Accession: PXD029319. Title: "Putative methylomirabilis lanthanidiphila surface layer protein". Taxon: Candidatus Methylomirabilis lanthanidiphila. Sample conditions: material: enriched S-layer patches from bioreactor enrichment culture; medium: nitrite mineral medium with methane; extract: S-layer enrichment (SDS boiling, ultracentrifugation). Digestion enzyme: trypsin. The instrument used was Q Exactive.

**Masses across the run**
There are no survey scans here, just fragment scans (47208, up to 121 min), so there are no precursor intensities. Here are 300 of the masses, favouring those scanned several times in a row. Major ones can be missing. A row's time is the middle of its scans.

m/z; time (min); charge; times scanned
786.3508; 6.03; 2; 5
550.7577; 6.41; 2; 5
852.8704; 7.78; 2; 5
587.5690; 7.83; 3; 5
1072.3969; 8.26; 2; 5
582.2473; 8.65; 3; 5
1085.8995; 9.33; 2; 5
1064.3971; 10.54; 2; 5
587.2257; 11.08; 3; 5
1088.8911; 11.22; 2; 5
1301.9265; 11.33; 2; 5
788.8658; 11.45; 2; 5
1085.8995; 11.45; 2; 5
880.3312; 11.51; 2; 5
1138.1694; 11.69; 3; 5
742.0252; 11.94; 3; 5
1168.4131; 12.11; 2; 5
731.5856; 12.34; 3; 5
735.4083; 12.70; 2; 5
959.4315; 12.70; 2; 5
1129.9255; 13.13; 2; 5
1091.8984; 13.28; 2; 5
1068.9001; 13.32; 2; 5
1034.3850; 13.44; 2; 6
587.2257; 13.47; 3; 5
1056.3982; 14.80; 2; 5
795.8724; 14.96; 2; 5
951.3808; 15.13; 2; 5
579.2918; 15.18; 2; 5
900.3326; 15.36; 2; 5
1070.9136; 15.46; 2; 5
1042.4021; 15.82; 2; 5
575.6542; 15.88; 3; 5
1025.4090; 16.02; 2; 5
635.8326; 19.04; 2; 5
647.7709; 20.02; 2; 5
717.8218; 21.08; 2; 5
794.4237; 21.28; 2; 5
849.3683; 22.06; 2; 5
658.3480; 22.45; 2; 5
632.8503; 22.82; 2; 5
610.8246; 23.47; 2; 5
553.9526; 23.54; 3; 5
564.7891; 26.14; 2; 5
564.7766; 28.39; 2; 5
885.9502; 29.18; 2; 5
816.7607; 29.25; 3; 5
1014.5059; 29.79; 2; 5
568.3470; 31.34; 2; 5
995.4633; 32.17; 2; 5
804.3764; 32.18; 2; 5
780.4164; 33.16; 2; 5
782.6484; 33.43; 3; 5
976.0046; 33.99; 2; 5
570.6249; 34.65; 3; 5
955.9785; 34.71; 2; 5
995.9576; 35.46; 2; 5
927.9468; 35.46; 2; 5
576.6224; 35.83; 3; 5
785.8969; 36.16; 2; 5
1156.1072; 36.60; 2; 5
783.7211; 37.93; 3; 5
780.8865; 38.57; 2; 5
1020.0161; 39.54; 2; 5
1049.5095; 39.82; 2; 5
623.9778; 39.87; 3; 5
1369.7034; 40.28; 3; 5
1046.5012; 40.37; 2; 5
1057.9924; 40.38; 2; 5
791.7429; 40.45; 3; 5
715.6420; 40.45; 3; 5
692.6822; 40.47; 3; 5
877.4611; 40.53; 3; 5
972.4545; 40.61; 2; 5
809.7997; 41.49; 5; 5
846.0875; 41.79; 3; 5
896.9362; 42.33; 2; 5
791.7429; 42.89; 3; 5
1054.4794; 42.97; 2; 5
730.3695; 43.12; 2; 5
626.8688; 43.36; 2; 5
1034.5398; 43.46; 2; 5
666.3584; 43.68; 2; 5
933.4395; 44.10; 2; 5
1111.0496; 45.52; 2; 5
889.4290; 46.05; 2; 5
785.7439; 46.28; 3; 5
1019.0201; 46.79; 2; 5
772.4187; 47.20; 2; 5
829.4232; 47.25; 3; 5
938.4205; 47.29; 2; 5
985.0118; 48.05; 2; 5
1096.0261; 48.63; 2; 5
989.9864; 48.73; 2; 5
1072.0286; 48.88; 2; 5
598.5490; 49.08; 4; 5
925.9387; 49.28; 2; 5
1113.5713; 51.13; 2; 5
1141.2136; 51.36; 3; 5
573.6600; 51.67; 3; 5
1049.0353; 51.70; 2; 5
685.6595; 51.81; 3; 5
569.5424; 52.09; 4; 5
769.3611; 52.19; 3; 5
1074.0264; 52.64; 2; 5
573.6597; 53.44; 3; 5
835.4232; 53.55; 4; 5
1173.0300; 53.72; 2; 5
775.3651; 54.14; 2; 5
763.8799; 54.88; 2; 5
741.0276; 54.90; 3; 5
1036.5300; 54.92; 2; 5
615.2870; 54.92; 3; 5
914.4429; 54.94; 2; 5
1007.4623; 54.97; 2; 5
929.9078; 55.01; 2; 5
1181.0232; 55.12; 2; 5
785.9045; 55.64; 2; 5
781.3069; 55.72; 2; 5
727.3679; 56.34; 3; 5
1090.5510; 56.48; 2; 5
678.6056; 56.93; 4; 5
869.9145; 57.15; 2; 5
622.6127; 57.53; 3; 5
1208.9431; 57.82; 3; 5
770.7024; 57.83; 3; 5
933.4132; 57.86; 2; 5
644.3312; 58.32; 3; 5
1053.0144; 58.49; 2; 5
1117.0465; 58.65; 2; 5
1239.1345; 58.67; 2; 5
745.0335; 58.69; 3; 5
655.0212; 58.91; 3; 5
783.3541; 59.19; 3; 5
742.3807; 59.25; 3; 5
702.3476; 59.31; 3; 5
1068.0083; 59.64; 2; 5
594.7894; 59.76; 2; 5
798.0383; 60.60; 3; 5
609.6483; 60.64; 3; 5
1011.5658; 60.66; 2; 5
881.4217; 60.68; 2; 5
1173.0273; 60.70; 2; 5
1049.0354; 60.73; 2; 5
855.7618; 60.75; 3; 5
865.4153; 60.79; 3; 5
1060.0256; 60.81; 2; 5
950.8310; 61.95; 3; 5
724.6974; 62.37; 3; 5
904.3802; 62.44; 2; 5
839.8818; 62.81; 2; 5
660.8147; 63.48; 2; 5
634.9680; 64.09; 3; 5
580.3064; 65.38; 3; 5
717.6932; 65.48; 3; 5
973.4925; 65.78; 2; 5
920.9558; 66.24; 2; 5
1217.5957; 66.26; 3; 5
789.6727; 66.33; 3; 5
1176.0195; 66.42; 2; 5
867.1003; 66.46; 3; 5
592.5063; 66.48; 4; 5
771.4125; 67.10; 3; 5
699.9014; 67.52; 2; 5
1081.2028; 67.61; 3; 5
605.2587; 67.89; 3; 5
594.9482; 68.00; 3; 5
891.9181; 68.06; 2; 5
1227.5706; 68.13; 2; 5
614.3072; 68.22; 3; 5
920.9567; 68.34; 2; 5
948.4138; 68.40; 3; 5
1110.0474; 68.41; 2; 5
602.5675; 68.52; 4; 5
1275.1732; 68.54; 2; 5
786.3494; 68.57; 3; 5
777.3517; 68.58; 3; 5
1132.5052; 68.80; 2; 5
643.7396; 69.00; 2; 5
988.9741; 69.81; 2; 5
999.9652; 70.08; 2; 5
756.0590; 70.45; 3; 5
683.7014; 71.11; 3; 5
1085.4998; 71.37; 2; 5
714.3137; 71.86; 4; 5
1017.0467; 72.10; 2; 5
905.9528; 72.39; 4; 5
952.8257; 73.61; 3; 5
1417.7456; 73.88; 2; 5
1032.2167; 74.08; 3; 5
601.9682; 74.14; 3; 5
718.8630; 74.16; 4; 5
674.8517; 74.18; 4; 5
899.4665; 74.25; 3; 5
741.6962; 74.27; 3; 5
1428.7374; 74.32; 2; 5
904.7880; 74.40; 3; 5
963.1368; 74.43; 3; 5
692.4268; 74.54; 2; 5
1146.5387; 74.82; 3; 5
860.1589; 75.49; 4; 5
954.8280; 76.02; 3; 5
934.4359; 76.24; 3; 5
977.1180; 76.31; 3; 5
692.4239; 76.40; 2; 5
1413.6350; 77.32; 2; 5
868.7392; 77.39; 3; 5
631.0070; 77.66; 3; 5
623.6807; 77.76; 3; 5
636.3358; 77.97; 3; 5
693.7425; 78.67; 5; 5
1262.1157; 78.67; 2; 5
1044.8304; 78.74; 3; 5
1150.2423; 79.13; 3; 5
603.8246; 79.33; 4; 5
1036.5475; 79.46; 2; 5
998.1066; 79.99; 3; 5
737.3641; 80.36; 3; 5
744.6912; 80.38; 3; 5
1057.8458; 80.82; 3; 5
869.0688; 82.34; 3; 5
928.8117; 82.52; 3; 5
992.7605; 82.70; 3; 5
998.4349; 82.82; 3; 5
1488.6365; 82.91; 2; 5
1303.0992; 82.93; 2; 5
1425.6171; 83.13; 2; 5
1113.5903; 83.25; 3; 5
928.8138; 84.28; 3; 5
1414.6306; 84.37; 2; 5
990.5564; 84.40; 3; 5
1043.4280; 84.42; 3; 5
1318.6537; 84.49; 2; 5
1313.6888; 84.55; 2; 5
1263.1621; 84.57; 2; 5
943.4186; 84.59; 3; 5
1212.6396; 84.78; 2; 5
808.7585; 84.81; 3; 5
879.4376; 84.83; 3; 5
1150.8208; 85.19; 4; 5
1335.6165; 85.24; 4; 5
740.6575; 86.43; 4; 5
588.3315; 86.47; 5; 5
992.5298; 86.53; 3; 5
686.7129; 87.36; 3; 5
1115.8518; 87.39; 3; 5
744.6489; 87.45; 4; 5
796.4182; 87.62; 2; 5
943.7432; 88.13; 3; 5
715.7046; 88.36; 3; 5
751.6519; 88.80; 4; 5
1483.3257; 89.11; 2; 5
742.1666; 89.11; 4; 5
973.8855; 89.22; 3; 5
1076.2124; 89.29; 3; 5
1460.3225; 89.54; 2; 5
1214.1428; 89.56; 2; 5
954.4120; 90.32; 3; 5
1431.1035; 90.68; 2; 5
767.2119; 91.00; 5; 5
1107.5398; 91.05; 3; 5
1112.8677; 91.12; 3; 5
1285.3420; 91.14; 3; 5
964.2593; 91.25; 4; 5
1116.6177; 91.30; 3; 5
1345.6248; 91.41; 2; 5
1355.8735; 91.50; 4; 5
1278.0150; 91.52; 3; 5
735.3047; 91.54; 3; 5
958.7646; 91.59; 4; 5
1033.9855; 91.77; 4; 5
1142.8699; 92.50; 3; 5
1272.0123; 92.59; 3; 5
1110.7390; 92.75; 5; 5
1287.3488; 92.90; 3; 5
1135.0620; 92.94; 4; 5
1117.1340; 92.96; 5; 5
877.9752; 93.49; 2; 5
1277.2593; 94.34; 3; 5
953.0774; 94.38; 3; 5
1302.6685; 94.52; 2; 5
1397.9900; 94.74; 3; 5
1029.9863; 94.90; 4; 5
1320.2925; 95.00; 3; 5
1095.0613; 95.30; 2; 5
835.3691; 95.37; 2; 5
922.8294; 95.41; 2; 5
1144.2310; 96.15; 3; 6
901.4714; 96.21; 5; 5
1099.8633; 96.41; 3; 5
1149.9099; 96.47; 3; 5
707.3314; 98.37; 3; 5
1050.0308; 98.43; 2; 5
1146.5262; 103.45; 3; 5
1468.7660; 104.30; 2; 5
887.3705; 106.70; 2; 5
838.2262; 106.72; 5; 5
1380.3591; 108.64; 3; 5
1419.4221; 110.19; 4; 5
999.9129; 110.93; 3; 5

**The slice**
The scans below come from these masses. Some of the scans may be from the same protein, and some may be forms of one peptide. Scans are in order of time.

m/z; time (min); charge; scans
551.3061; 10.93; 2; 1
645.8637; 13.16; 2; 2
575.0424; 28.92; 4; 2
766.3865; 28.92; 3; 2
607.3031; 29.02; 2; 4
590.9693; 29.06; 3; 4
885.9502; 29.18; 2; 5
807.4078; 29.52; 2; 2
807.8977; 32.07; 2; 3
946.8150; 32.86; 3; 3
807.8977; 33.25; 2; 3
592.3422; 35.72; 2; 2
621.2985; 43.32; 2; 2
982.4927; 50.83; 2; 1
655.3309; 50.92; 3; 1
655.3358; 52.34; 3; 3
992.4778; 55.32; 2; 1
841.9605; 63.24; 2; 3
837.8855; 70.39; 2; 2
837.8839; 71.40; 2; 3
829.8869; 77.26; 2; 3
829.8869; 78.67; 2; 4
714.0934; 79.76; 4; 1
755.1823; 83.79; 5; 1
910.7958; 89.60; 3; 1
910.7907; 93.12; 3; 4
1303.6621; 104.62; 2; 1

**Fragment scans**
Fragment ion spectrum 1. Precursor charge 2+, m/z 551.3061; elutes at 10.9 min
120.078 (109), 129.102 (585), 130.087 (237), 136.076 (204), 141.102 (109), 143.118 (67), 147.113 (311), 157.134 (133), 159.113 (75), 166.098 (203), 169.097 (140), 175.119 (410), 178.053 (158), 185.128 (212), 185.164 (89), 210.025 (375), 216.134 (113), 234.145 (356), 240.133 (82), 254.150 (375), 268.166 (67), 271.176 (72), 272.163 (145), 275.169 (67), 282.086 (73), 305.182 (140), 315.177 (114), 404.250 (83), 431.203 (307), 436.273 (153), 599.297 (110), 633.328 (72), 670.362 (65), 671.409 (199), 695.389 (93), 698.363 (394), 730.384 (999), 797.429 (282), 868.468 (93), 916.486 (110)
Top candidate: unknown

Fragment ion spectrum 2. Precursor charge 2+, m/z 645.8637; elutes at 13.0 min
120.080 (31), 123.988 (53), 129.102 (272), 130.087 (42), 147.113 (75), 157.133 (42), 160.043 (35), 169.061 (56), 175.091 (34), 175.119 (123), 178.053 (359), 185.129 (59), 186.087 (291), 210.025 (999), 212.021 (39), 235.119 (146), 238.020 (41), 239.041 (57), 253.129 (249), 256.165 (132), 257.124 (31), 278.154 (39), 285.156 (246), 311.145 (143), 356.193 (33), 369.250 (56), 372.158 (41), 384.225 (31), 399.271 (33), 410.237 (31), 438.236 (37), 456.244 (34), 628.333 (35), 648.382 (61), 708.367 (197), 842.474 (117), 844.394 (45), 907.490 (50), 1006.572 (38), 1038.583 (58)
Top candidate: GQVVAKPGSITPH
How sure: 0.85
Matched peaks:
- b2-NH3, 169.06
- b2, 186.09
- y2-H2O, 235.12
- y2, 253.13
- b3, 285.16
- b4, 384.23
- b5-NH3, 438.24
- int PGSIT, 456.24
- y7, 708.37
- y10, 1006.57

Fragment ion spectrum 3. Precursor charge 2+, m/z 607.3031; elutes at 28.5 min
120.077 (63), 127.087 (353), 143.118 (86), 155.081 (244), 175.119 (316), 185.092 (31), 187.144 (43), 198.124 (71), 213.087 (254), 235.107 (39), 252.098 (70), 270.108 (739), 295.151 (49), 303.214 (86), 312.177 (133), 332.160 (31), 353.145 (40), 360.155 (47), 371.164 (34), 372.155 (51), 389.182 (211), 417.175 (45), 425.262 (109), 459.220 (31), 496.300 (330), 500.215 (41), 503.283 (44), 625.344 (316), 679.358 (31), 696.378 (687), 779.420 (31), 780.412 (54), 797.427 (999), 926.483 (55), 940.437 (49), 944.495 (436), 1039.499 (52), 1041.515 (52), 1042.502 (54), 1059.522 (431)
Top candidate: GPDFTAEALHR
How sure: 0.99
Matched peaks:
- a2, 127.09
- b2, 155.08
- y1, 175.12
- int PD-CO, 185.09
- int PD, 213.09
- b3-H2O, 252.10
- b3, 270.11
- y2-NH3, 295.15
- y2, 312.18
- int PDF, 360.16
- a4, 389.18
- b4, 417.18
- y3, 425.26
- y4, 496.30
- b5-H2O, 500.22
- y5, 625.34
- y6-NH3, 679.36
- y6, 696.38
- y7-H2O, 779.42
- y7, 797.43
- y8-H2O, 926.48
- y8, 944.50
- y9-H2O, 1041.52
- y9-NH3, 1042.50
- y9, 1059.52

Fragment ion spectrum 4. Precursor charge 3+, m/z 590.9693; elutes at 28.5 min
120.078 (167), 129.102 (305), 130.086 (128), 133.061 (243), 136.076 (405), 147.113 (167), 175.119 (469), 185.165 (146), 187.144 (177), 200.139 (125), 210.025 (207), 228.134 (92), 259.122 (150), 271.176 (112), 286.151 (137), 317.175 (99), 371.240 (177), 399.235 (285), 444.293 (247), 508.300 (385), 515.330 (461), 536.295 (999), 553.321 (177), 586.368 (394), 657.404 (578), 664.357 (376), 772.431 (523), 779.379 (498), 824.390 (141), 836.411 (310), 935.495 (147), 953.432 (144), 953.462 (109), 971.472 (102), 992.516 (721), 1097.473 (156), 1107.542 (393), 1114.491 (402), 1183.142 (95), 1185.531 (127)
Top candidate: REIHQN(deam)GYDAAAGVIR
How sure: 0.99
Matched peaks:
- immonium Y, 136.08
- y1, 175.12
- int AGV, 228.13
- y2-NH3, 271.18
- b2, 286.15
- a3, 371.24
- b3, 399.24
- y4, 444.29
- a4, 508.30
- y5, 515.33
- b4, 536.30
- y6, 586.37
- y7, 657.40
- b5, 664.36
- y8, 772.43
- b6, 779.38
- y9, 935.50
- y10, 992.52
- b9-NH3, 1097.47
- y11, 1107.54
- b9, 1114.49
- b10, 1185.53

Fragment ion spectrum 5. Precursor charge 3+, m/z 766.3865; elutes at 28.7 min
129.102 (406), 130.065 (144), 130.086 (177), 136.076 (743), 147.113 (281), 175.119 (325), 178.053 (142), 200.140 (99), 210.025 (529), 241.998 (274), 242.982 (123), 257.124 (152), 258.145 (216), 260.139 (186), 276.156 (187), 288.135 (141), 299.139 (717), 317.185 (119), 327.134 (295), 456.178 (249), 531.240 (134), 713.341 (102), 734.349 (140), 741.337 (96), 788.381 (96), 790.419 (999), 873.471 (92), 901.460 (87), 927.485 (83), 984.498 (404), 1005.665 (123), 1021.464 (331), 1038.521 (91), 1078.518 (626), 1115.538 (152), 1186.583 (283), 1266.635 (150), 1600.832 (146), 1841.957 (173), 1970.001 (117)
Top candidate: YYELQIEKTQGRPATQDEK
How sure: 0.90
Matched peaks:
- y1-H2O, 129.10
- y1-NH3, 130.09
- immonium Y, 136.08
- y1, 147.11
- y2-H2O, 258.15
- y2, 276.16
- a2, 299.14
- b2, 327.13
- b3, 456.18
- y7, 788.38
- y14, 1600.83

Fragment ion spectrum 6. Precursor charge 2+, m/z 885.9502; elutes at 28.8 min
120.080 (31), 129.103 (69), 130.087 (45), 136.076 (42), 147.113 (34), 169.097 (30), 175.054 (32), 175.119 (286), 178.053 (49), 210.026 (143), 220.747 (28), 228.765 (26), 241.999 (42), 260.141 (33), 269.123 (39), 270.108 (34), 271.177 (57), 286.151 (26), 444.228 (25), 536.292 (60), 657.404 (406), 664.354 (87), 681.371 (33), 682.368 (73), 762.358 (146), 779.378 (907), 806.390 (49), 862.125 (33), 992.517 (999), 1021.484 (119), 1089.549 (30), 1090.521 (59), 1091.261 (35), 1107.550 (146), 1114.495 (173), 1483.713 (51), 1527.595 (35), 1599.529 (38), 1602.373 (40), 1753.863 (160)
The same neutral mass as scan 4, at another charge and at about the same time. Shared peaks include scan 4's b4, b5, b6, b9, y1, y7, y10 and y11.
Top candidate: REIHQN(deam)GYDAAAGVIR
How sure: 0.90
Matched peaks:
- immonium Y, 136.08
- y1, 175.12
- b2-NH3, 269.12
- y2-NH3, 271.18
- b2, 286.15
- b4, 536.29
- y7, 657.40
- b5, 664.35
- b6-NH3, 762.36
- b6, 779.38
- y10, 992.52
- y11-NH3, 1090.52
- y11, 1107.55
- b9, 1114.50

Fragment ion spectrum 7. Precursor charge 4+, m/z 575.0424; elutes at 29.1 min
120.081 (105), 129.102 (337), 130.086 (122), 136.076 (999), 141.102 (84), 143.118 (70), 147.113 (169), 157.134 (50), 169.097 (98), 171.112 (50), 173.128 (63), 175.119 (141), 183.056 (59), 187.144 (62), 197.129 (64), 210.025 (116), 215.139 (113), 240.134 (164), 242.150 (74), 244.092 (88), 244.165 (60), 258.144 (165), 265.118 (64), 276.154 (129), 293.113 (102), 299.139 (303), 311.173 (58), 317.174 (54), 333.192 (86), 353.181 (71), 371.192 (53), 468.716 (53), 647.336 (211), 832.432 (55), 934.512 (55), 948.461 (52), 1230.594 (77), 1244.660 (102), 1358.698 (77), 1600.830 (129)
The same neutral mass as scan 5, in a different charge state and at about the same time. Shared peaks include scan 5's y1, y2 and y14.
Top candidate: YYELQIEKTQGRPATQDEK
How sure: 0.90
Matched peaks:
- y1-H2O, 129.10
- y1-NH3, 130.09
- immonium Y, 136.08
- int PA-CO, 141.10
- y1, 147.11
- int PA, 169.10
- int LQ, 242.15
- int QD, 244.09
- y2-H2O, 258.14
- int YE-CO, 265.12
- y2, 276.15
- int YE, 293.11
- a2, 299.14
- int ELQ-H2O, 353.18
- int ELQ, 371.19
- y11, 1230.59
- y12, 1358.70
- y14, 1600.83

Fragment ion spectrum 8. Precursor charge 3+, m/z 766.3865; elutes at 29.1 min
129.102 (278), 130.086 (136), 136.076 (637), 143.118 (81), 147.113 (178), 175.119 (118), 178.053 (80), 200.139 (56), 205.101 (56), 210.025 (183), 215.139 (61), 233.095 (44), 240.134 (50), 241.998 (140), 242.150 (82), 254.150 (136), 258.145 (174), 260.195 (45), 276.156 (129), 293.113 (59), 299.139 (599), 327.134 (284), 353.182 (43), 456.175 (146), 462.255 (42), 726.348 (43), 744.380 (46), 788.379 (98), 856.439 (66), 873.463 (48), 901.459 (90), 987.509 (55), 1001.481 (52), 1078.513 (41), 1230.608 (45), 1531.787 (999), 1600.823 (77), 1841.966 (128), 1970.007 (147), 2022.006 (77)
The same precursor as scan 5 and at about the same time. Shared peaks include scan 5's b2, b3, y1, y2, y7 and y14.
Top candidate: YYELQIEKTQGRPATQDEK
How sure: 0.99
Matched peaks:
- y1-H2O, 129.10
- y1-NH3, 130.09
- immonium Y, 136.08
- y1, 147.11
- int LQ, 242.15
- y2-H2O, 258.15
- y2, 276.16
- int YE, 293.11
- a2, 299.14
- b2, 327.13
- b3, 456.18
- y13++, 744.38
- y7, 788.38
- y15-NH3++, 856.44
- y9, 1001.48
- y11, 1230.61
- y14, 1600.82
- y16, 1841.97
- b17, 2022.01

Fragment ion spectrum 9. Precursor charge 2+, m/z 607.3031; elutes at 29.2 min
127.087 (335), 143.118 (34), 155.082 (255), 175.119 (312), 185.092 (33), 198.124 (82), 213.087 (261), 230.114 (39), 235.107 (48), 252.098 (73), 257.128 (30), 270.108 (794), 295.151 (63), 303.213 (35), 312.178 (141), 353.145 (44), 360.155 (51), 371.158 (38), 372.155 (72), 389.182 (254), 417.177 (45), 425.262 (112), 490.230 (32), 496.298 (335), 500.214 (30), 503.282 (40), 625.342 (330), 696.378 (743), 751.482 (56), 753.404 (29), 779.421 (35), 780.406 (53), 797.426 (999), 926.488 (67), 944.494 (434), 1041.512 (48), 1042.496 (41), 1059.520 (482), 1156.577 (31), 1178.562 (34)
Same precursor as scan 3. The peaks in common include that scan's y2, y3, y4, y5, y6, y7, y8 and y9.
Top candidate: GPDFTAEALHR
How sure: 0.99
Matched peaks:
- a2, 127.09
- b2, 155.08
- y1, 175.12
- int PD-CO, 185.09
- int PD, 213.09
- b3-H2O, 252.10
- b3, 270.11
- y2-NH3, 295.15
- y2, 312.18
- int PDF, 360.16
- a4, 389.18
- b4, 417.18
- y3, 425.26
- y4, 496.30
- b5-H2O, 500.21
- y5, 625.34
- y6, 696.38
- y7-H2O, 779.42
- y7-NH3, 780.41
- y7, 797.43
- y8-H2O, 926.49
- y8, 944.49
- y9-H2O, 1041.51
- y9-NH3, 1042.50
- y9, 1059.52
- y10, 1156.58

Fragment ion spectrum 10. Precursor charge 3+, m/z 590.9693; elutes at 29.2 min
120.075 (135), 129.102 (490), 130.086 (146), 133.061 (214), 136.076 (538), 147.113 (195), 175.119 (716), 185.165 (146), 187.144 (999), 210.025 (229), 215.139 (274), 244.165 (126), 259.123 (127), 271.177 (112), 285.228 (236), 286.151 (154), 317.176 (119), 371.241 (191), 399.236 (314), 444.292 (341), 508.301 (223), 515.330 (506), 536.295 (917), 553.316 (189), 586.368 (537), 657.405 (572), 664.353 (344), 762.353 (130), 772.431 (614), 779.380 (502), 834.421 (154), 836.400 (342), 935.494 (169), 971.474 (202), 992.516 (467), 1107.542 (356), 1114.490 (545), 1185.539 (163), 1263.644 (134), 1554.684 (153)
Same precursor as scan 4. Shared peaks include that scan's y4, y5, y6, y7, y8, y9, y10 and y11.
Top candidate: REIHQN(deam)GYDAAAGVIR
How sure: 0.99
Matched peaks:
- immonium Y, 136.08
- y1, 175.12
- y2-NH3, 271.18
- b2, 286.15
- a3, 371.24
- b3, 399.24
- y4, 444.29
- a4, 508.30
- y5, 515.33
- b4, 536.30
- y6, 586.37
- y7, 657.41
- b5, 664.35
- b6-NH3, 762.35
- y8, 772.43
- b6, 779.38
- b7, 836.40
- y9, 935.49
- y10, 992.52
- y11, 1107.54
- b9, 1114.49
- b10, 1185.54

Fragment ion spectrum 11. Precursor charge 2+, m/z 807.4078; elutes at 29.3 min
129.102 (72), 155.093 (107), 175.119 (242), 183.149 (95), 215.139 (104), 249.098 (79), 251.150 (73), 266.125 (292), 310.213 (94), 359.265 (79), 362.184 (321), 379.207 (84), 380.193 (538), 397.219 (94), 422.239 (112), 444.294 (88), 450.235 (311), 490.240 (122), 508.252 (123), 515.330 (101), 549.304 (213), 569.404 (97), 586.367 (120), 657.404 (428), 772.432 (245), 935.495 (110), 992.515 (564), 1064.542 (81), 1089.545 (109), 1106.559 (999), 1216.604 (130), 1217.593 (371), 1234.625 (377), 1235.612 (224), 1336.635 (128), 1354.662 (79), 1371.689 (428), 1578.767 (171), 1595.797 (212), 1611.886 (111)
Compared with scan 6, this peptide measures about 157.08 Da lighter. Shared peaks include that scan's y1, y7 and y10.
Top candidate: EIHQNGYDAAAGVIR
How sure: 0.99
Matched peaks:
- y1, 175.12
- a2, 215.14
- int IH, 251.15
- int HQ, 266.13
- b3-H2O, 362.18
- int IHQ, 379.21
- b3, 380.19
- y4, 444.29
- b4-H2O, 490.24
- b4, 508.25
- y5, 515.33
- y6, 586.37
- y7, 657.40
- y8, 772.43
- y9, 935.50
- y10, 992.52
- y11, 1106.56
- y12-H2O, 1216.60
- y12-NH3, 1217.59
- y12, 1234.63
- y13-NH3, 1354.66
- y13, 1371.69

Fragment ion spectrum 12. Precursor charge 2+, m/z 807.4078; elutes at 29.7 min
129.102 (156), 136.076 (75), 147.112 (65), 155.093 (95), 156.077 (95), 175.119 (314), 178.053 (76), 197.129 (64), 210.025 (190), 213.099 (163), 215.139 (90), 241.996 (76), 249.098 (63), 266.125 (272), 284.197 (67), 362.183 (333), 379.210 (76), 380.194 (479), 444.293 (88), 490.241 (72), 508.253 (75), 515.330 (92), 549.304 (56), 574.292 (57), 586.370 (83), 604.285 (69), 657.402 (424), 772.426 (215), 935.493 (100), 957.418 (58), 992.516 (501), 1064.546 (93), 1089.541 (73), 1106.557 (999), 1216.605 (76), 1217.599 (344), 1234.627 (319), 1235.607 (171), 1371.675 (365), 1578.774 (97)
The same precursor as scan 11 and at about the same time. Recurring here: that scan's y6, y7, y8, y9, y10, y11, y12 and y13.
Top candidate: EIHQNGYDAAAGVIR
How sure: 0.99
Matched peaks:
- immonium Y, 136.08
- y1, 175.12
- a2, 215.14
- int HQ, 266.13
- b3-H2O, 362.18
- int IHQ, 379.21
- b3, 380.19
- y4, 444.29
- b4-H2O, 490.24
- b4, 508.25
- y5, 515.33
- y6, 586.37
- b5-H2O, 604.29
- y7, 657.40
- y8, 772.43
- y9, 935.49
- y10, 992.52
- y11-NH3, 1089.54
- y11, 1106.56
- y12-H2O, 1216.61
- y12-NH3, 1217.60
- y12, 1234.63
- y13, 1371.68

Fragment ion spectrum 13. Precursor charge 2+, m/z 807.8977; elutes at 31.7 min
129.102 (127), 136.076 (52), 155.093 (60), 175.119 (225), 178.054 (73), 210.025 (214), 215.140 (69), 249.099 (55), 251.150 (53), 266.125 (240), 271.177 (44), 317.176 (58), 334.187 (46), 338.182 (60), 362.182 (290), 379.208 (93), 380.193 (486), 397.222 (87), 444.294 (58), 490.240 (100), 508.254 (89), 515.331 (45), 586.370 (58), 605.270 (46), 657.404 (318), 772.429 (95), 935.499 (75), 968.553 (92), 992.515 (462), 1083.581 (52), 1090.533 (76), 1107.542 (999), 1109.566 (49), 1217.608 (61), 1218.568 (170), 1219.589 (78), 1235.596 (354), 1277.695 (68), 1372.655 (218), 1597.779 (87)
Compared with scan 11, the neutral mass is about 0.98 Da heavier. Recurring here: that scan's y1, y4, y5, y6, y7, y8, y9 and y10. Shifted by that mass: that scan's y11 to 1107.54, y12 to 1235.60, y13 to 1372.66.
Top candidate: EIHQN(deam)GYDAAAGVIR
How sure: 0.99
Matched peaks:
- immonium Y, 136.08
- y1, 175.12
- a2, 215.14
- int IH, 251.15
- int HQ, 266.13
- y2-NH3, 271.18
- b3-H2O, 362.18
- int IHQ, 379.21
- b3, 380.19
- y4, 444.29
- b4-H2O, 490.24
- b4, 508.25
- y5, 515.33
- y6, 586.37
- b5-H2O, 605.27
- y7, 657.40
- y8, 772.43
- y9, 935.50
- y10, 992.52
- y11-NH3, 1090.53
- y11, 1107.54
- y12-H2O, 1217.61
- y12-NH3, 1218.57
- y12, 1235.60
- y13, 1372.66

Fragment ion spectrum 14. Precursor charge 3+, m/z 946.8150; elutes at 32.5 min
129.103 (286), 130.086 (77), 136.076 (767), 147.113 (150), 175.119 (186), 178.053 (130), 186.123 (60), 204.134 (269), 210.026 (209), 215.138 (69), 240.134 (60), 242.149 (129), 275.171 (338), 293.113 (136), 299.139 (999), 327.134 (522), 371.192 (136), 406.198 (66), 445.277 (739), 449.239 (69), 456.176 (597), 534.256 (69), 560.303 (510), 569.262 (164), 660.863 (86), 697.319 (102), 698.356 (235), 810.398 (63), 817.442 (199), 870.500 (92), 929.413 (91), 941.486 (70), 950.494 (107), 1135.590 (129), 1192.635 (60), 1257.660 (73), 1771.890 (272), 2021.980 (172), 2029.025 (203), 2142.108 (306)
Compared with scan 7, the neutral mass is about 541.28 Da heavier. Shared peaks include scan 7's y1. Moved by the same mass: that scan's y2 to 817.44 (y8 here), y11 to 1771.89 (y17 here), y14 to 2142.11 (y20 here).
Top candidate: YYELQIEKTQGRPATQDEKDGIAGK
How sure: 0.99
Matched peaks:
- y1-H2O, 129.10
- y1-NH3, 130.09
- immonium Y, 136.08
- y1, 147.11
- y2-H2O, 186.12
- y2, 204.13
- int LQ, 242.15
- y3, 275.17
- int YE, 293.11
- a2, 299.14
- b2, 327.13
- int ELQ, 371.19
- int YEL, 406.20
- y5, 445.28
- b3, 456.18
- int YELQ, 534.26
- y6, 560.30
- b4, 569.26
- b5, 697.32
- b6, 810.40
- y8, 817.44
- y18-H2O++, 941.49
- y18++, 950.49
- y21++, 1135.59
- y17, 1771.89
- b17, 2021.98
- y19, 2029.03
- y20, 2142.11

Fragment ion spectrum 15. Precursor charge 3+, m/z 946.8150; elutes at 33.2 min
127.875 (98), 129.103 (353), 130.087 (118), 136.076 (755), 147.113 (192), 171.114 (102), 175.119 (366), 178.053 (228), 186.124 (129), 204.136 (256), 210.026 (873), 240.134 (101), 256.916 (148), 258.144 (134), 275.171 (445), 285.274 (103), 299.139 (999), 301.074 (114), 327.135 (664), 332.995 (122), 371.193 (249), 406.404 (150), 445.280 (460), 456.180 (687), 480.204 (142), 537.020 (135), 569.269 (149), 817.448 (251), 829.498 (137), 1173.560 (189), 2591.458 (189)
The same precursor as scan 14. The peaks in common include scan 14's b2, b3, b4, y1, y2, y3, y5 and y8.
Top candidate: YYELQIEKTQGRPATQDEKDGIAGK
How sure: 0.90
Matched peaks:
- y1-H2O, 129.10
- y1-NH3, 130.09
- immonium Y, 136.08
- y1, 147.11
- int GI, 171.11
- y2-H2O, 186.12
- y2, 204.14
- y3-NH3, 258.14
- y3, 275.17
- a2, 299.14
- b2, 327.14
- int ELQ, 371.19
- y5, 445.28
- b3, 456.18
- b4, 569.27
- y8, 817.45

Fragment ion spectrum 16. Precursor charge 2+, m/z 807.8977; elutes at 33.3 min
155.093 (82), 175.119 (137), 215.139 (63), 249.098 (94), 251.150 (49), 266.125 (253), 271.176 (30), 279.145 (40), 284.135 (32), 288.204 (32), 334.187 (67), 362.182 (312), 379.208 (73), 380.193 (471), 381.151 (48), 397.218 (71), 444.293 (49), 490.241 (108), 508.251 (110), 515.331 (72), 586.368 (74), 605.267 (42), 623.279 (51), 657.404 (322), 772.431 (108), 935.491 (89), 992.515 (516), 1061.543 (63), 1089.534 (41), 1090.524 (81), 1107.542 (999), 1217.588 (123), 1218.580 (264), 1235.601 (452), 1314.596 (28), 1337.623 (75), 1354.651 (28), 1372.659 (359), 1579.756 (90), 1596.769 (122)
Same precursor as scan 13, but 2 min later. Recurring here: that scan's y6, y7, y8, y9, y10, y11, y12 and y13.
Top candidate: EIHQN(deam)GYDAAAGVIR
How sure: 0.99
Matched peaks:
- y1, 175.12
- a2, 215.14
- int IH, 251.15
- int HQ, 266.13
- y2-NH3, 271.18
- y2, 288.20
- b3-H2O, 362.18
- int IHQ, 379.21
- b3, 380.19
- int HQN(deam), 381.15
- y4, 444.29
- b4-H2O, 490.24
- b4, 508.25
- y5, 515.33
- y6, 586.37
- b5-H2O, 605.27
- b5, 623.28
- y7, 657.40
- y8, 772.43
- y9, 935.49
- y10, 992.52
- y11-H2O, 1089.53
- y11-NH3, 1090.52
- y11, 1107.54
- y12-H2O, 1217.59
- y12-NH3, 1218.58
- y12, 1235.60
- y13-H2O, 1354.65
- y13, 1372.66

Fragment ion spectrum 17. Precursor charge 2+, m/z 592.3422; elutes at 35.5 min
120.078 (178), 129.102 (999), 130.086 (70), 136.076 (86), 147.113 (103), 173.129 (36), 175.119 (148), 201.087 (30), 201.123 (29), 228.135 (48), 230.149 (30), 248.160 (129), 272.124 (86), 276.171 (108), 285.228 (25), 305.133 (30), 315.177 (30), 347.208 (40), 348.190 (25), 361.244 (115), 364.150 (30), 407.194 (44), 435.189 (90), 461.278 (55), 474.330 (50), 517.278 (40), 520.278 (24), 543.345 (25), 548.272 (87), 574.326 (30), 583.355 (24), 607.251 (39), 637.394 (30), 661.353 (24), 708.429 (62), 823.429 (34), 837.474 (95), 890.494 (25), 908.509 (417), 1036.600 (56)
Top candidate: FKAEAYILTK
How sure: 0.99
Matched peaks:
- immonium F, 120.08
- y1-H2O, 129.10
- y1-NH3, 130.09
- immonium Y, 136.08
- y1, 147.11
- int AE, 201.09
- y2-H2O, 230.15
- y2, 248.16
- int AEA, 272.12
- b2, 276.17
- b3, 347.21
- int AYI, 348.19
- y3, 361.24
- int EAY, 364.15
- int AEAY, 435.19
- int AYIL, 461.28
- y4, 474.33
- y5, 637.39
- y6, 708.43
- b7, 823.43
- y7, 837.47
- y8-H2O, 890.49
- y8, 908.51
- y9, 1036.60

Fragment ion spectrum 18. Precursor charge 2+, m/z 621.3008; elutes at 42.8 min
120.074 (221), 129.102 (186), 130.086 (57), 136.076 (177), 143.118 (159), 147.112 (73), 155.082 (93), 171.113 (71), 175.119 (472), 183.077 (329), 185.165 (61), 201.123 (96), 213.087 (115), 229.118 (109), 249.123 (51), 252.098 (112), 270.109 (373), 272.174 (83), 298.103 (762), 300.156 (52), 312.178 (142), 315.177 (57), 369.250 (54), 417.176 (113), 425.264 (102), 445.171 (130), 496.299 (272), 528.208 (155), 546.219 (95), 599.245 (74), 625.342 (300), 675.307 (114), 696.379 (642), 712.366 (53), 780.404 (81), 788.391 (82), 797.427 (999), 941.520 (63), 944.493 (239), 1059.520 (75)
Compared with scan 3, this peptide measures about 28.00 Da heavier. Recurring here: that scan's y2, y3, y4, y5, y6, y7, y8 and y9. Shifted by that mass: scan 3's b2 to 183.08, b3 to 298.10, b4 to 445.17.
Top candidate: (fo)-GPDFTAEALHR
How sure: 0.90
Matched peaks:
- a2, 155.08
- y1, 175.12
- b2, 183.08
- int PD, 213.09
- int FT, 249.12
- a3, 270.11
- b3, 298.10
- y2, 312.18
- a4, 417.18
- y3, 425.26
- b4, 445.17
- y4, 496.30
- b5-H2O, 528.21
- b5, 546.22
- b6-H2O, 599.25
- y5, 625.34
- y6, 696.38
- y7-NH3, 780.40
- y7, 797.43
- y8, 944.49
- y9, 1059.52

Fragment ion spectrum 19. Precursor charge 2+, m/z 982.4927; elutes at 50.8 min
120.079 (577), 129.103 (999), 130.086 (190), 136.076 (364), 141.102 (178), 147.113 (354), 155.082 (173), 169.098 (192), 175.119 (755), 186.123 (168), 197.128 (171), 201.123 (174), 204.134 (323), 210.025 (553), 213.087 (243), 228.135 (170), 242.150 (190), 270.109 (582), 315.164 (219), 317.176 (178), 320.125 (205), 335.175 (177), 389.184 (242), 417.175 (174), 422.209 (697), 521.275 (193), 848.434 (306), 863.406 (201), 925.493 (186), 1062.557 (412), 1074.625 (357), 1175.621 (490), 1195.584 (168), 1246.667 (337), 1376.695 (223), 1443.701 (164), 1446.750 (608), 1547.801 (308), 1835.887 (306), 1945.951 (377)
Against scan 3, the neutral mass is about 750.38 Da heavier. The peaks in common include scan 3's b2, b3 and b4. Moved by the same mass: scan 3's y1 to 925.49 (y8 here), y2 to 1062.56 (y9 here), y4 to 1246.67 (y11 here), y6 to 1446.75 (y13 here), y7 to 1547.80 (y14 here).
Top candidate: GPDFTAEALHRTFVSMGK
How sure: 0.99
Matched peaks:
- immonium F, 120.08
- y1-H2O, 129.10
- y1-NH3, 130.09
- y1, 147.11
- b2, 155.08
- y2-H2O, 186.12
- y2, 204.13
- int PD, 213.09
- b3, 270.11
- y3, 335.18
- a4, 389.18
- b4, 417.18
- y4, 422.21
- y5, 521.28
- y8, 925.49
- y9, 1062.56
- b11, 1195.58
- y11, 1246.67
- b13, 1443.70
- y13, 1446.75
- y14, 1547.80

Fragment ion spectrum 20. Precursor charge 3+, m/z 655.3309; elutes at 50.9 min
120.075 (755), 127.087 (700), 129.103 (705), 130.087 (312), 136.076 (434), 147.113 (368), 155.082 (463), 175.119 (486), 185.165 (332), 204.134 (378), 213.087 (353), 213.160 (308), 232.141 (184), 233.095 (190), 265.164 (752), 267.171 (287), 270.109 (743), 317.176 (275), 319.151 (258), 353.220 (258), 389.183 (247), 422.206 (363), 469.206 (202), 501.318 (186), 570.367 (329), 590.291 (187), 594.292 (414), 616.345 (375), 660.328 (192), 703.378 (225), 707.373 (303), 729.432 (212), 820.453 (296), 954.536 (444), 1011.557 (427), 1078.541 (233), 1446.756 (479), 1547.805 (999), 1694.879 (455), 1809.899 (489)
The same neutral mass as scan 19, at another charge and at about the same time. Shared peaks include scan 19's b2, b3, y1, y2, y4, y13 and y14.
Top candidate: GPDFTAEALHRTFVSMGK
How sure: 0.90
Matched peaks:
- a2, 127.09
- y1-H2O, 129.10
- y1-NH3, 130.09
- y1, 147.11
- b2, 155.08
- y2, 204.13
- b3, 270.11
- y4, 422.21
- y13, 1446.76
- y14, 1547.81
- y15, 1694.88
- y16, 1809.90

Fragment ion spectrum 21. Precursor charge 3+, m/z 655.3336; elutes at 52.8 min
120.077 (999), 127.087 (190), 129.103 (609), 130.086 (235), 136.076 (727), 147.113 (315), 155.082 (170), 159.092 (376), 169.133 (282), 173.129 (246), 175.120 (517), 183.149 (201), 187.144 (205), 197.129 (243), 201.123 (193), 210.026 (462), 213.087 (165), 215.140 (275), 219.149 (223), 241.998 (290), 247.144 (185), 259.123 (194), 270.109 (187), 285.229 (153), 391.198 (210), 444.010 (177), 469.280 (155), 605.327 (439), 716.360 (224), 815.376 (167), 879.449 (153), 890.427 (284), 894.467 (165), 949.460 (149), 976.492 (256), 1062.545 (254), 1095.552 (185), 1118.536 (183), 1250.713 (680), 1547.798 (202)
Same precursor as scan 20, but 2 min later. The peaks in common include that scan's b2, b3, y1 and y14.
Top candidate: GPDFTAEALHRTFVSMGK
How sure: 0.90
Matched peaks:
- a2, 127.09
- y1-H2O, 129.10
- y1-NH3, 130.09
- y1, 147.11
- b2, 155.08
- b3, 270.11
- y9, 1062.55
- y14, 1547.80

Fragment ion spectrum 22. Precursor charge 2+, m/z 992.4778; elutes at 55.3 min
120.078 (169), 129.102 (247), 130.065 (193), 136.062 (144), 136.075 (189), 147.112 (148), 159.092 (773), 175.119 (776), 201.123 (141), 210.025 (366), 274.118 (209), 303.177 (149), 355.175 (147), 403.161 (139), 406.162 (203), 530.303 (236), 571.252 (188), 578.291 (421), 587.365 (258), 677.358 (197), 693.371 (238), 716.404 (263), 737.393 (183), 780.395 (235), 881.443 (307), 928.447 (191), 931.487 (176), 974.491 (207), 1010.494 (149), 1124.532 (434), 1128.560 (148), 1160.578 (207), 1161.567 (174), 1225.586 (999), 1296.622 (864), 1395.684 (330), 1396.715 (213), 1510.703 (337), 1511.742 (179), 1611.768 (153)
Top candidate: VSWTDVATNETSYQVQR
How sure: 0.99
Matched peaks:
- immonium Y, 136.08
- immonium W, 159.09
- y1, 175.12
- int SW, 274.12
- y2, 303.18
- b3-H2O, 355.18
- int WTD, 403.16
- y4, 530.30
- b5-H2O, 571.25
- y5, 693.37
- y6, 780.40
- y7, 881.44
- y8, 1010.49
- y9, 1124.53
- y10, 1225.59
- y11, 1296.62
- y12, 1395.68
- y13, 1510.70
- y14, 1611.77

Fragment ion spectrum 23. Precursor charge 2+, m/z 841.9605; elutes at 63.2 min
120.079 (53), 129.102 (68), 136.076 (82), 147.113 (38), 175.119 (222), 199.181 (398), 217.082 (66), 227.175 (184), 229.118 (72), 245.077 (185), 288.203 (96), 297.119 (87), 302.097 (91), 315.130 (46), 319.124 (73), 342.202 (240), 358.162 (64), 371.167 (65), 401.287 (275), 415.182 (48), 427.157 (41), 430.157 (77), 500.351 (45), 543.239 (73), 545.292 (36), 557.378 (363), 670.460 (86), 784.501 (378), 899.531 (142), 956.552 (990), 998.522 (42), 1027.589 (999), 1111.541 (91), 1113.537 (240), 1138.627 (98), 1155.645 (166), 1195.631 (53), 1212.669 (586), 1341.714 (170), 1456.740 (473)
Top candidate: LLDQ(deam)GQAGDNVGLLLR
How sure: 0.99
Matched peaks:
- y1, 175.12
- a2, 199.18
- int DQ(deam)-CO, 217.08
- b2, 227.18
- int LD, 229.12
- int DQ(deam), 245.08
- y2, 288.20
- int DQ(deam)G, 302.10
- int Q(deam)GQ, 315.13
- b3, 342.20
- int LDQ(deam), 358.16
- y3, 401.29
- int LDQ(deam)G, 415.18
- int DQ(deam)GQ, 430.16
- y6, 670.46
- y7, 784.50
- y8, 899.53
- y9, 956.55
- y10, 1027.59
- y11-NH3, 1138.63
- y11, 1155.65
- y12, 1212.67
- y13, 1341.71
- y14, 1456.74

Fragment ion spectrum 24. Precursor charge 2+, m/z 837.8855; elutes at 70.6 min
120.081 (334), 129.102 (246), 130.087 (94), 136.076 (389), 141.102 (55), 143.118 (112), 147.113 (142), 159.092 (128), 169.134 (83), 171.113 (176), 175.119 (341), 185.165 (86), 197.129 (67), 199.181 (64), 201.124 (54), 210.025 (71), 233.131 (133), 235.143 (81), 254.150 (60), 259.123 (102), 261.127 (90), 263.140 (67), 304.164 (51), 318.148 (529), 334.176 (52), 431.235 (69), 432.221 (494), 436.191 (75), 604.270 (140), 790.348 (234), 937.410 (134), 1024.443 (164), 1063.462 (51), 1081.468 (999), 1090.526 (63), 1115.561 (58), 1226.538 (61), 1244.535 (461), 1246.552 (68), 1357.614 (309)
Top candidate: GLM(ox)LYGSFWGDGAER
How sure: 0.99
Matched peaks:
- immonium F, 120.08
- immonium Y, 136.08
- a2, 143.12
- immonium W, 159.09
- b2, 171.11
- y1, 175.12
- int LM(ox)-CO, 233.13
- b3-CH4SO, 254.15
- int LM(ox), 261.13
- y2, 304.16
- b3, 318.15
- int LYG, 334.18
- b4, 431.24
- y4, 432.22
- y6, 604.27
- y7, 790.35
- y8, 937.41
- y9, 1024.44
- y10-H2O, 1063.46
- y10, 1081.47
- y11, 1244.54
- y12, 1357.61

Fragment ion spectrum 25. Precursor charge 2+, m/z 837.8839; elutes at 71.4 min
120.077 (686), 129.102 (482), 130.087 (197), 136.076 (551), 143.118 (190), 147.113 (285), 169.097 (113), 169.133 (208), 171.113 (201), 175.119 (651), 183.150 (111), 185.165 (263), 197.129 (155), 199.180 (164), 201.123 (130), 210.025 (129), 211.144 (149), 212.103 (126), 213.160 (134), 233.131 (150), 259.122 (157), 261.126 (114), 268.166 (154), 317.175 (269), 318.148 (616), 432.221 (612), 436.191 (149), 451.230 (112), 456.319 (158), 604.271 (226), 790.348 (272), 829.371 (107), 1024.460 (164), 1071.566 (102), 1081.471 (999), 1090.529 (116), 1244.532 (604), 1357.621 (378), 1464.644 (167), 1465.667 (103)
Same precursor as scan 24. Recurring here: scan 24's b3, y1, y4, y6, y7, y10, y11 and y12.
Top candidate: GLM(ox)LYGSFWGDGAER
How sure: 0.99
Matched peaks:
- immonium Y, 136.08
- a2, 143.12
- b2, 171.11
- y1, 175.12
- int LM(ox)-CO, 233.13
- int LM(ox), 261.13
- b3, 318.15
- y4, 432.22
- y6, 604.27
- y7, 790.35
- prec-NH3++, 829.37
- y10, 1081.47
- y11, 1244.53
- y12, 1357.62

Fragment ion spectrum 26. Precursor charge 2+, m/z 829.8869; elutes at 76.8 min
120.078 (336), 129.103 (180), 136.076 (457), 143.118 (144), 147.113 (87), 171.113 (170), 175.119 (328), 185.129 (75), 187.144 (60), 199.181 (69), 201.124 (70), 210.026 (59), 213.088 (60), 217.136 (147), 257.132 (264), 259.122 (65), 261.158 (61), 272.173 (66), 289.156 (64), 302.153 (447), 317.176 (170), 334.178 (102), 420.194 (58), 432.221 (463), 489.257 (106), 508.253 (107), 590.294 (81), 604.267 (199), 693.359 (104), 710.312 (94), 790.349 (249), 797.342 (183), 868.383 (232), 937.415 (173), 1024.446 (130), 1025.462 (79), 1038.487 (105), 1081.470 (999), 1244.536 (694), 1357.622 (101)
Against scan 25, the neutral mass is about 15.99 Da lighter. The peaks in common include scan 25's b2, y1, y4, y6, y7, y10, y11 and y12. Shifted by that mass: that scan's b3 to 302.15.
Top candidate: GLMLYGSFWGDGAER
How sure: 0.99
Matched peaks:
- immonium Y, 136.08
- a2, 143.12
- b2, 171.11
- y1, 175.12
- b3, 302.15
- int LYG, 334.18
- y4, 432.22
- y6, 604.27
- y7, 790.35
- y8, 937.42
- y9, 1024.45
- y10, 1081.47
- y11, 1244.54
- y12, 1357.62

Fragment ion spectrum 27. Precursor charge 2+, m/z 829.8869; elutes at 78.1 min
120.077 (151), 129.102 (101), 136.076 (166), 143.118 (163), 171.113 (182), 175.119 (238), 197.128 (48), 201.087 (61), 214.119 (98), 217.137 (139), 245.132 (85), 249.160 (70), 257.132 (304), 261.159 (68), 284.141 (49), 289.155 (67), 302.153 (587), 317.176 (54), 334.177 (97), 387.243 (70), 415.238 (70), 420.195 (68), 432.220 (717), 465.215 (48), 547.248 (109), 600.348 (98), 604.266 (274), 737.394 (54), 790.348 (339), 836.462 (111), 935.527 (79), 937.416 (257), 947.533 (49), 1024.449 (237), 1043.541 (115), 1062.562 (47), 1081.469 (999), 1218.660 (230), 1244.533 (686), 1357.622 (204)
The same precursor as scan 26. Recurring here: scan 26's y4, y6, y7, y8, y9, y10, y11 and y12.
Top candidate: GLMLYGSFWGDGAER
How sure: 0.99
Matched peaks:
- immonium Y, 136.08
- a2, 143.12
- b2, 171.11
- y1, 175.12
- int AE, 201.09
- int LM-CO, 217.14
- int LM, 245.13
- b3-H2O, 284.14
- b3, 302.15
- int LYG, 334.18
- a4, 387.24
- b4, 415.24
- y4, 432.22
- int MLYG, 465.22
- y5, 547.25
- y6, 604.27
- y7, 790.35
- y8, 937.42
- y9, 1024.45
- y10, 1081.47
- y11, 1244.53
- y12, 1357.62

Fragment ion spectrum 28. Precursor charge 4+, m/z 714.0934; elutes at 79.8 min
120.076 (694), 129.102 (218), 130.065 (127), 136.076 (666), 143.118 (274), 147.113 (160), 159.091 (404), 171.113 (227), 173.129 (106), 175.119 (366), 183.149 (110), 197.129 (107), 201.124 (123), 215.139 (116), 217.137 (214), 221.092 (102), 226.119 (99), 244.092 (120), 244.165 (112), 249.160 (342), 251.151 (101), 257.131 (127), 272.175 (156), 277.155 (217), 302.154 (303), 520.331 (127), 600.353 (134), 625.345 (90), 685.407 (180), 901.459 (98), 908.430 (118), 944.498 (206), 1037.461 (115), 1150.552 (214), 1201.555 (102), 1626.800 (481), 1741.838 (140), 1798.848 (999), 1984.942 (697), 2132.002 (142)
Against scan 26, this peptide measures about 1194.59 Da heavier. The peaks in common include scan 26's b2, b3 and y1. Shifted by that mass: that scan's y4 to 1626.80 (y15 here), y6 to 1798.85 (y17 here), y7 to 1984.94 (y18 here), y8 to 2132.00 (y19 here).
Top candidate: GLMLYGSFWGDGAERGPDFTAEALHR
How sure: 0.90
Matched peaks:
- immonium Y, 136.08
- a2, 143.12
- immonium W, 159.09
- b2, 171.11
- y1, 175.12
- int YG, 221.09
- int DGA, 244.09
- int LY-CO, 249.16
- int LH, 251.15
- int LY, 277.16
- b3, 302.15
- y5, 625.35
- y8, 944.50
- y15, 1626.80
- y16, 1741.84
- y17, 1798.85
- y18, 1984.94
- y19, 2132.00

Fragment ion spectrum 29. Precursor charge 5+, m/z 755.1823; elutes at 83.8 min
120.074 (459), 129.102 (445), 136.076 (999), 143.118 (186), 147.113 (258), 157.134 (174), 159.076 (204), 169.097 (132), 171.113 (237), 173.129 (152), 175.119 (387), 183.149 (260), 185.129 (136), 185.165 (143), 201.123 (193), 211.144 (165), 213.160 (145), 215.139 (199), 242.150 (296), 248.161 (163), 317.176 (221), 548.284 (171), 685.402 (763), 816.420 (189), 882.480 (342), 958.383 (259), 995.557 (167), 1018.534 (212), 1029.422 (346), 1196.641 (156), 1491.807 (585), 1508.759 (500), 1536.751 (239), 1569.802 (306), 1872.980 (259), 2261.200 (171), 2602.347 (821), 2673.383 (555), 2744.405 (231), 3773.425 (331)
Relative to scan 11, the neutral mass is about 2158.07 Da heavier. Shifted by that mass: scan 11's y4 to 2602.35 (y22 here), y5 to 2673.38 (y23 here), y6 to 2744.41 (y24 here).
Top candidate: EIHQNGYDAAAGVIRLNDAQVFAYHELIDHYTK
How sure: 0.90
Matched peaks:
- y1-H2O, 129.10
- immonium Y, 136.08
- y1, 147.11
- a2, 215.14
- y2, 248.16
- y4, 548.28
- y12, 1536.75
- y22, 2602.35
- y23, 2673.38
- y24, 2744.41

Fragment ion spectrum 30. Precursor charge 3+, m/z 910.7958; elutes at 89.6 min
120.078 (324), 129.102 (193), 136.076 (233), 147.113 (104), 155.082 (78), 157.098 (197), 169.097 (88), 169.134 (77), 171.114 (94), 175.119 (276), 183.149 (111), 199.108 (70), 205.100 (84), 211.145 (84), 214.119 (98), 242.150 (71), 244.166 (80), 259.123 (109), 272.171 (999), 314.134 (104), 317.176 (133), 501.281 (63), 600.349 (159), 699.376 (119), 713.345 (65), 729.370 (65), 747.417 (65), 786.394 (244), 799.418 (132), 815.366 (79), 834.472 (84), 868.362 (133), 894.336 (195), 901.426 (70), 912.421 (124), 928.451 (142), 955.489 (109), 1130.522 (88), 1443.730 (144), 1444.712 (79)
Top candidate: NMITGAAQMDGAILVVAASEGPMPQTR as its M+1 isotope
How sure: 0.55
Matched peaks:
- y1, 175.12
- y4, 501.28
- y6, 729.37
- y7, 786.39

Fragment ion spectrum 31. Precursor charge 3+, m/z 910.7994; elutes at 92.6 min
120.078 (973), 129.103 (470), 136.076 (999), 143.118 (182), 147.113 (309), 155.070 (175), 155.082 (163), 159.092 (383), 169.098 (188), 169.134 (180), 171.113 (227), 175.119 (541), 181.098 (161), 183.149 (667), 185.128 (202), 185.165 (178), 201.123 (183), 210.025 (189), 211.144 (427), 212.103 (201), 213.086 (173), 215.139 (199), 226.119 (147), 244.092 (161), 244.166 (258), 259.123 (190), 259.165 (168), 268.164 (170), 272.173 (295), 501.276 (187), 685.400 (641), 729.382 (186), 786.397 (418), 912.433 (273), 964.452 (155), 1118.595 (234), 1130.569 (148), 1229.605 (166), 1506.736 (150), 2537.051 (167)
Top candidate: NMITGAAQMDGAILVVAASEGPMPQTR as its M+1 isotope
How sure: 0.55
Matched peaks:
- y1, 175.12
- y4, 501.28
- y6, 729.38
- y7, 786.40

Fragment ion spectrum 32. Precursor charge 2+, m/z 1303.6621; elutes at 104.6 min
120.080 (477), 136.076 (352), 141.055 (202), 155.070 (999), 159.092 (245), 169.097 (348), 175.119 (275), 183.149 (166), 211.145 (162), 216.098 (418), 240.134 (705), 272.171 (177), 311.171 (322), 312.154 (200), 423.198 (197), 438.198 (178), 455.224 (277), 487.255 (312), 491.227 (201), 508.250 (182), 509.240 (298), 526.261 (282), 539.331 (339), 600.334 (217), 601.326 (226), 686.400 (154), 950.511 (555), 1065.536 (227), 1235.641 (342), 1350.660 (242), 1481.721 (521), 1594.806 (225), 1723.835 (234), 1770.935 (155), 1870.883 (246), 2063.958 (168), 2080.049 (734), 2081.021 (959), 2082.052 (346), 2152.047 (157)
Top candidate: TNPAAAPIFELMDAVDTYFPAPVR
How sure: 0.99
Matched peaks:
- immonium F, 120.08
- immonium Y, 136.08
- int PA, 169.10
- y1, 175.12
- int PI-CO, 183.15
- int PI, 211.15
- b2, 216.10
- int PAA, 240.13
- int PAAA, 311.17
- b5-NH3, 438.20
- b5, 455.22
- int PIFE, 487.26
- b6-H2O, 508.25
- b6-NH3, 509.24
- b6, 526.26
- y5, 539.33
- y6, 686.40
- y8, 950.51
- y9, 1065.54
- y11, 1235.64
- y12, 1350.66
- y13, 1481.72
- y14, 1594.81
- y15, 1723.84
- y16, 1870.88
- y18, 2081.02

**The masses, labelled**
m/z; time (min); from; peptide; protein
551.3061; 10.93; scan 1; unknown; -
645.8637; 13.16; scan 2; GQVVAKPGSITPH; Elongation factor Tu (A0A564ZMV7)
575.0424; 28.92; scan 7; YYELQIEKTQGRPATQDEK; Nitric-oxide reductase (A0A564ZL33)
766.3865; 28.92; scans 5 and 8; YYELQIEKTQGRPATQDEK; Nitric-oxide reductase (A0A564ZL33)
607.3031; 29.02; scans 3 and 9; GPDFTAEALHR; Nitric-oxide reductase (A0A564ZL33)
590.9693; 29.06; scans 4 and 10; REIHQN(deam)GYDAAAGVIR; Nitric-oxide reductase (A0A564ZL33)
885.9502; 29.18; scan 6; REIHQN(deam)GYDAAAGVIR; Nitric-oxide reductase (A0A564ZL33)
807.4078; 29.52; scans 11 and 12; EIHQNGYDAAAGVIR; Nitric-oxide reductase (A0A564ZL33)
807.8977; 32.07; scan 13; EIHQN(deam)GYDAAAGVIR; Nitric-oxide reductase (A0A564ZL33)
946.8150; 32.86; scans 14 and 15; YYELQIEKTQGRPATQDEKDGIAGK; Nitric-oxide reductase (A0A564ZL33)
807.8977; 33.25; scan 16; EIHQN(deam)GYDAAAGVIR; Nitric-oxide reductase (A0A564ZL33)
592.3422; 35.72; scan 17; FKAEAYILTK; -
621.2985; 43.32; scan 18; (fo)-GPDFTAEALHR; Nitric-oxide reductase (A0A564ZL33)
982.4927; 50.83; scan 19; GPDFTAEALHRTFVSMGK; Nitric-oxide reductase (A0A564ZL33)
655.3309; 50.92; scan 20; GPDFTAEALHRTFVSMGK; Nitric-oxide reductase (A0A564ZL33)
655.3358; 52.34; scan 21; GPDFTAEALHRTFVSMGK; Nitric-oxide reductase (A0A564ZL33)
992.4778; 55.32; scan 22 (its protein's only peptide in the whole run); VSWTDVATNETSYQVQR; Cellulase (A0A564ZM22) (rests on one peptide)
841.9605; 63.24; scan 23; LLDQ(deam)GQAGDNVGLLLR; Elongation factor Tu (A0A564ZMV7)
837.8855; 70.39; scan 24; GLM(ox)LYGSFWGDGAER; Nitric-oxide reductase (A0A564ZL33)
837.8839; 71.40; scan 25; GLM(ox)LYGSFWGDGAER; Nitric-oxide reductase (A0A564ZL33)
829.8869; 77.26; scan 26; GLMLYGSFWGDGAER; Nitric-oxide reductase (A0A564ZL33)
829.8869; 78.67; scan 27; GLMLYGSFWGDGAER; Nitric-oxide reductase (A0A564ZL33)
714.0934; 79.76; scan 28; GLMLYGSFWGDGAERGPDFTAEALHR; Nitric-oxide reductase (A0A564ZL33)
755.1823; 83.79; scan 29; EIHQNGYDAAAGVIRLNDAQVFAYHELIDHYTK; Nitric-oxide reductase (A0A564ZL33)
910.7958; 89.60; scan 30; NMITGAAQMDGAILVVAASEGPMPQTR as its M+1 isotope (uncertain); Elongation factor Tu (A0A564ZMV7), if the peptide is right
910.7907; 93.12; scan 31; NMITGAAQMDGAILVVAASEGPMPQTR as its M+1 isotope (uncertain); Elongation factor Tu (A0A564ZMV7), if the peptide is right
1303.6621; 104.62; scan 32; TNPAAAPIFELMDAVDTYFPAPVR; Elongation factor Tu (A0A564ZMV7)

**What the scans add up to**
- Scans 2, 23 and 32: 3 peptides of Elongation factor Tu (tuf_3, A0A564ZMV7). These scans cover residues 188-211, 271-286 and 296-308 of its 400 residues. Scans 30 and 31 may belong here too.
- Scans 3, 4, 5, 6, 7, 8, 9, 10, 11, 12, 13, 14, 15, 16, 18, 19, 20, 21, 24, 25, 26, 27, 28 and 29: 9 peptides of Nitric-oxide reductase (MELA_02434, A0A564ZL33). These scans cover residues 88-145 and 148-181 of its 813 residues.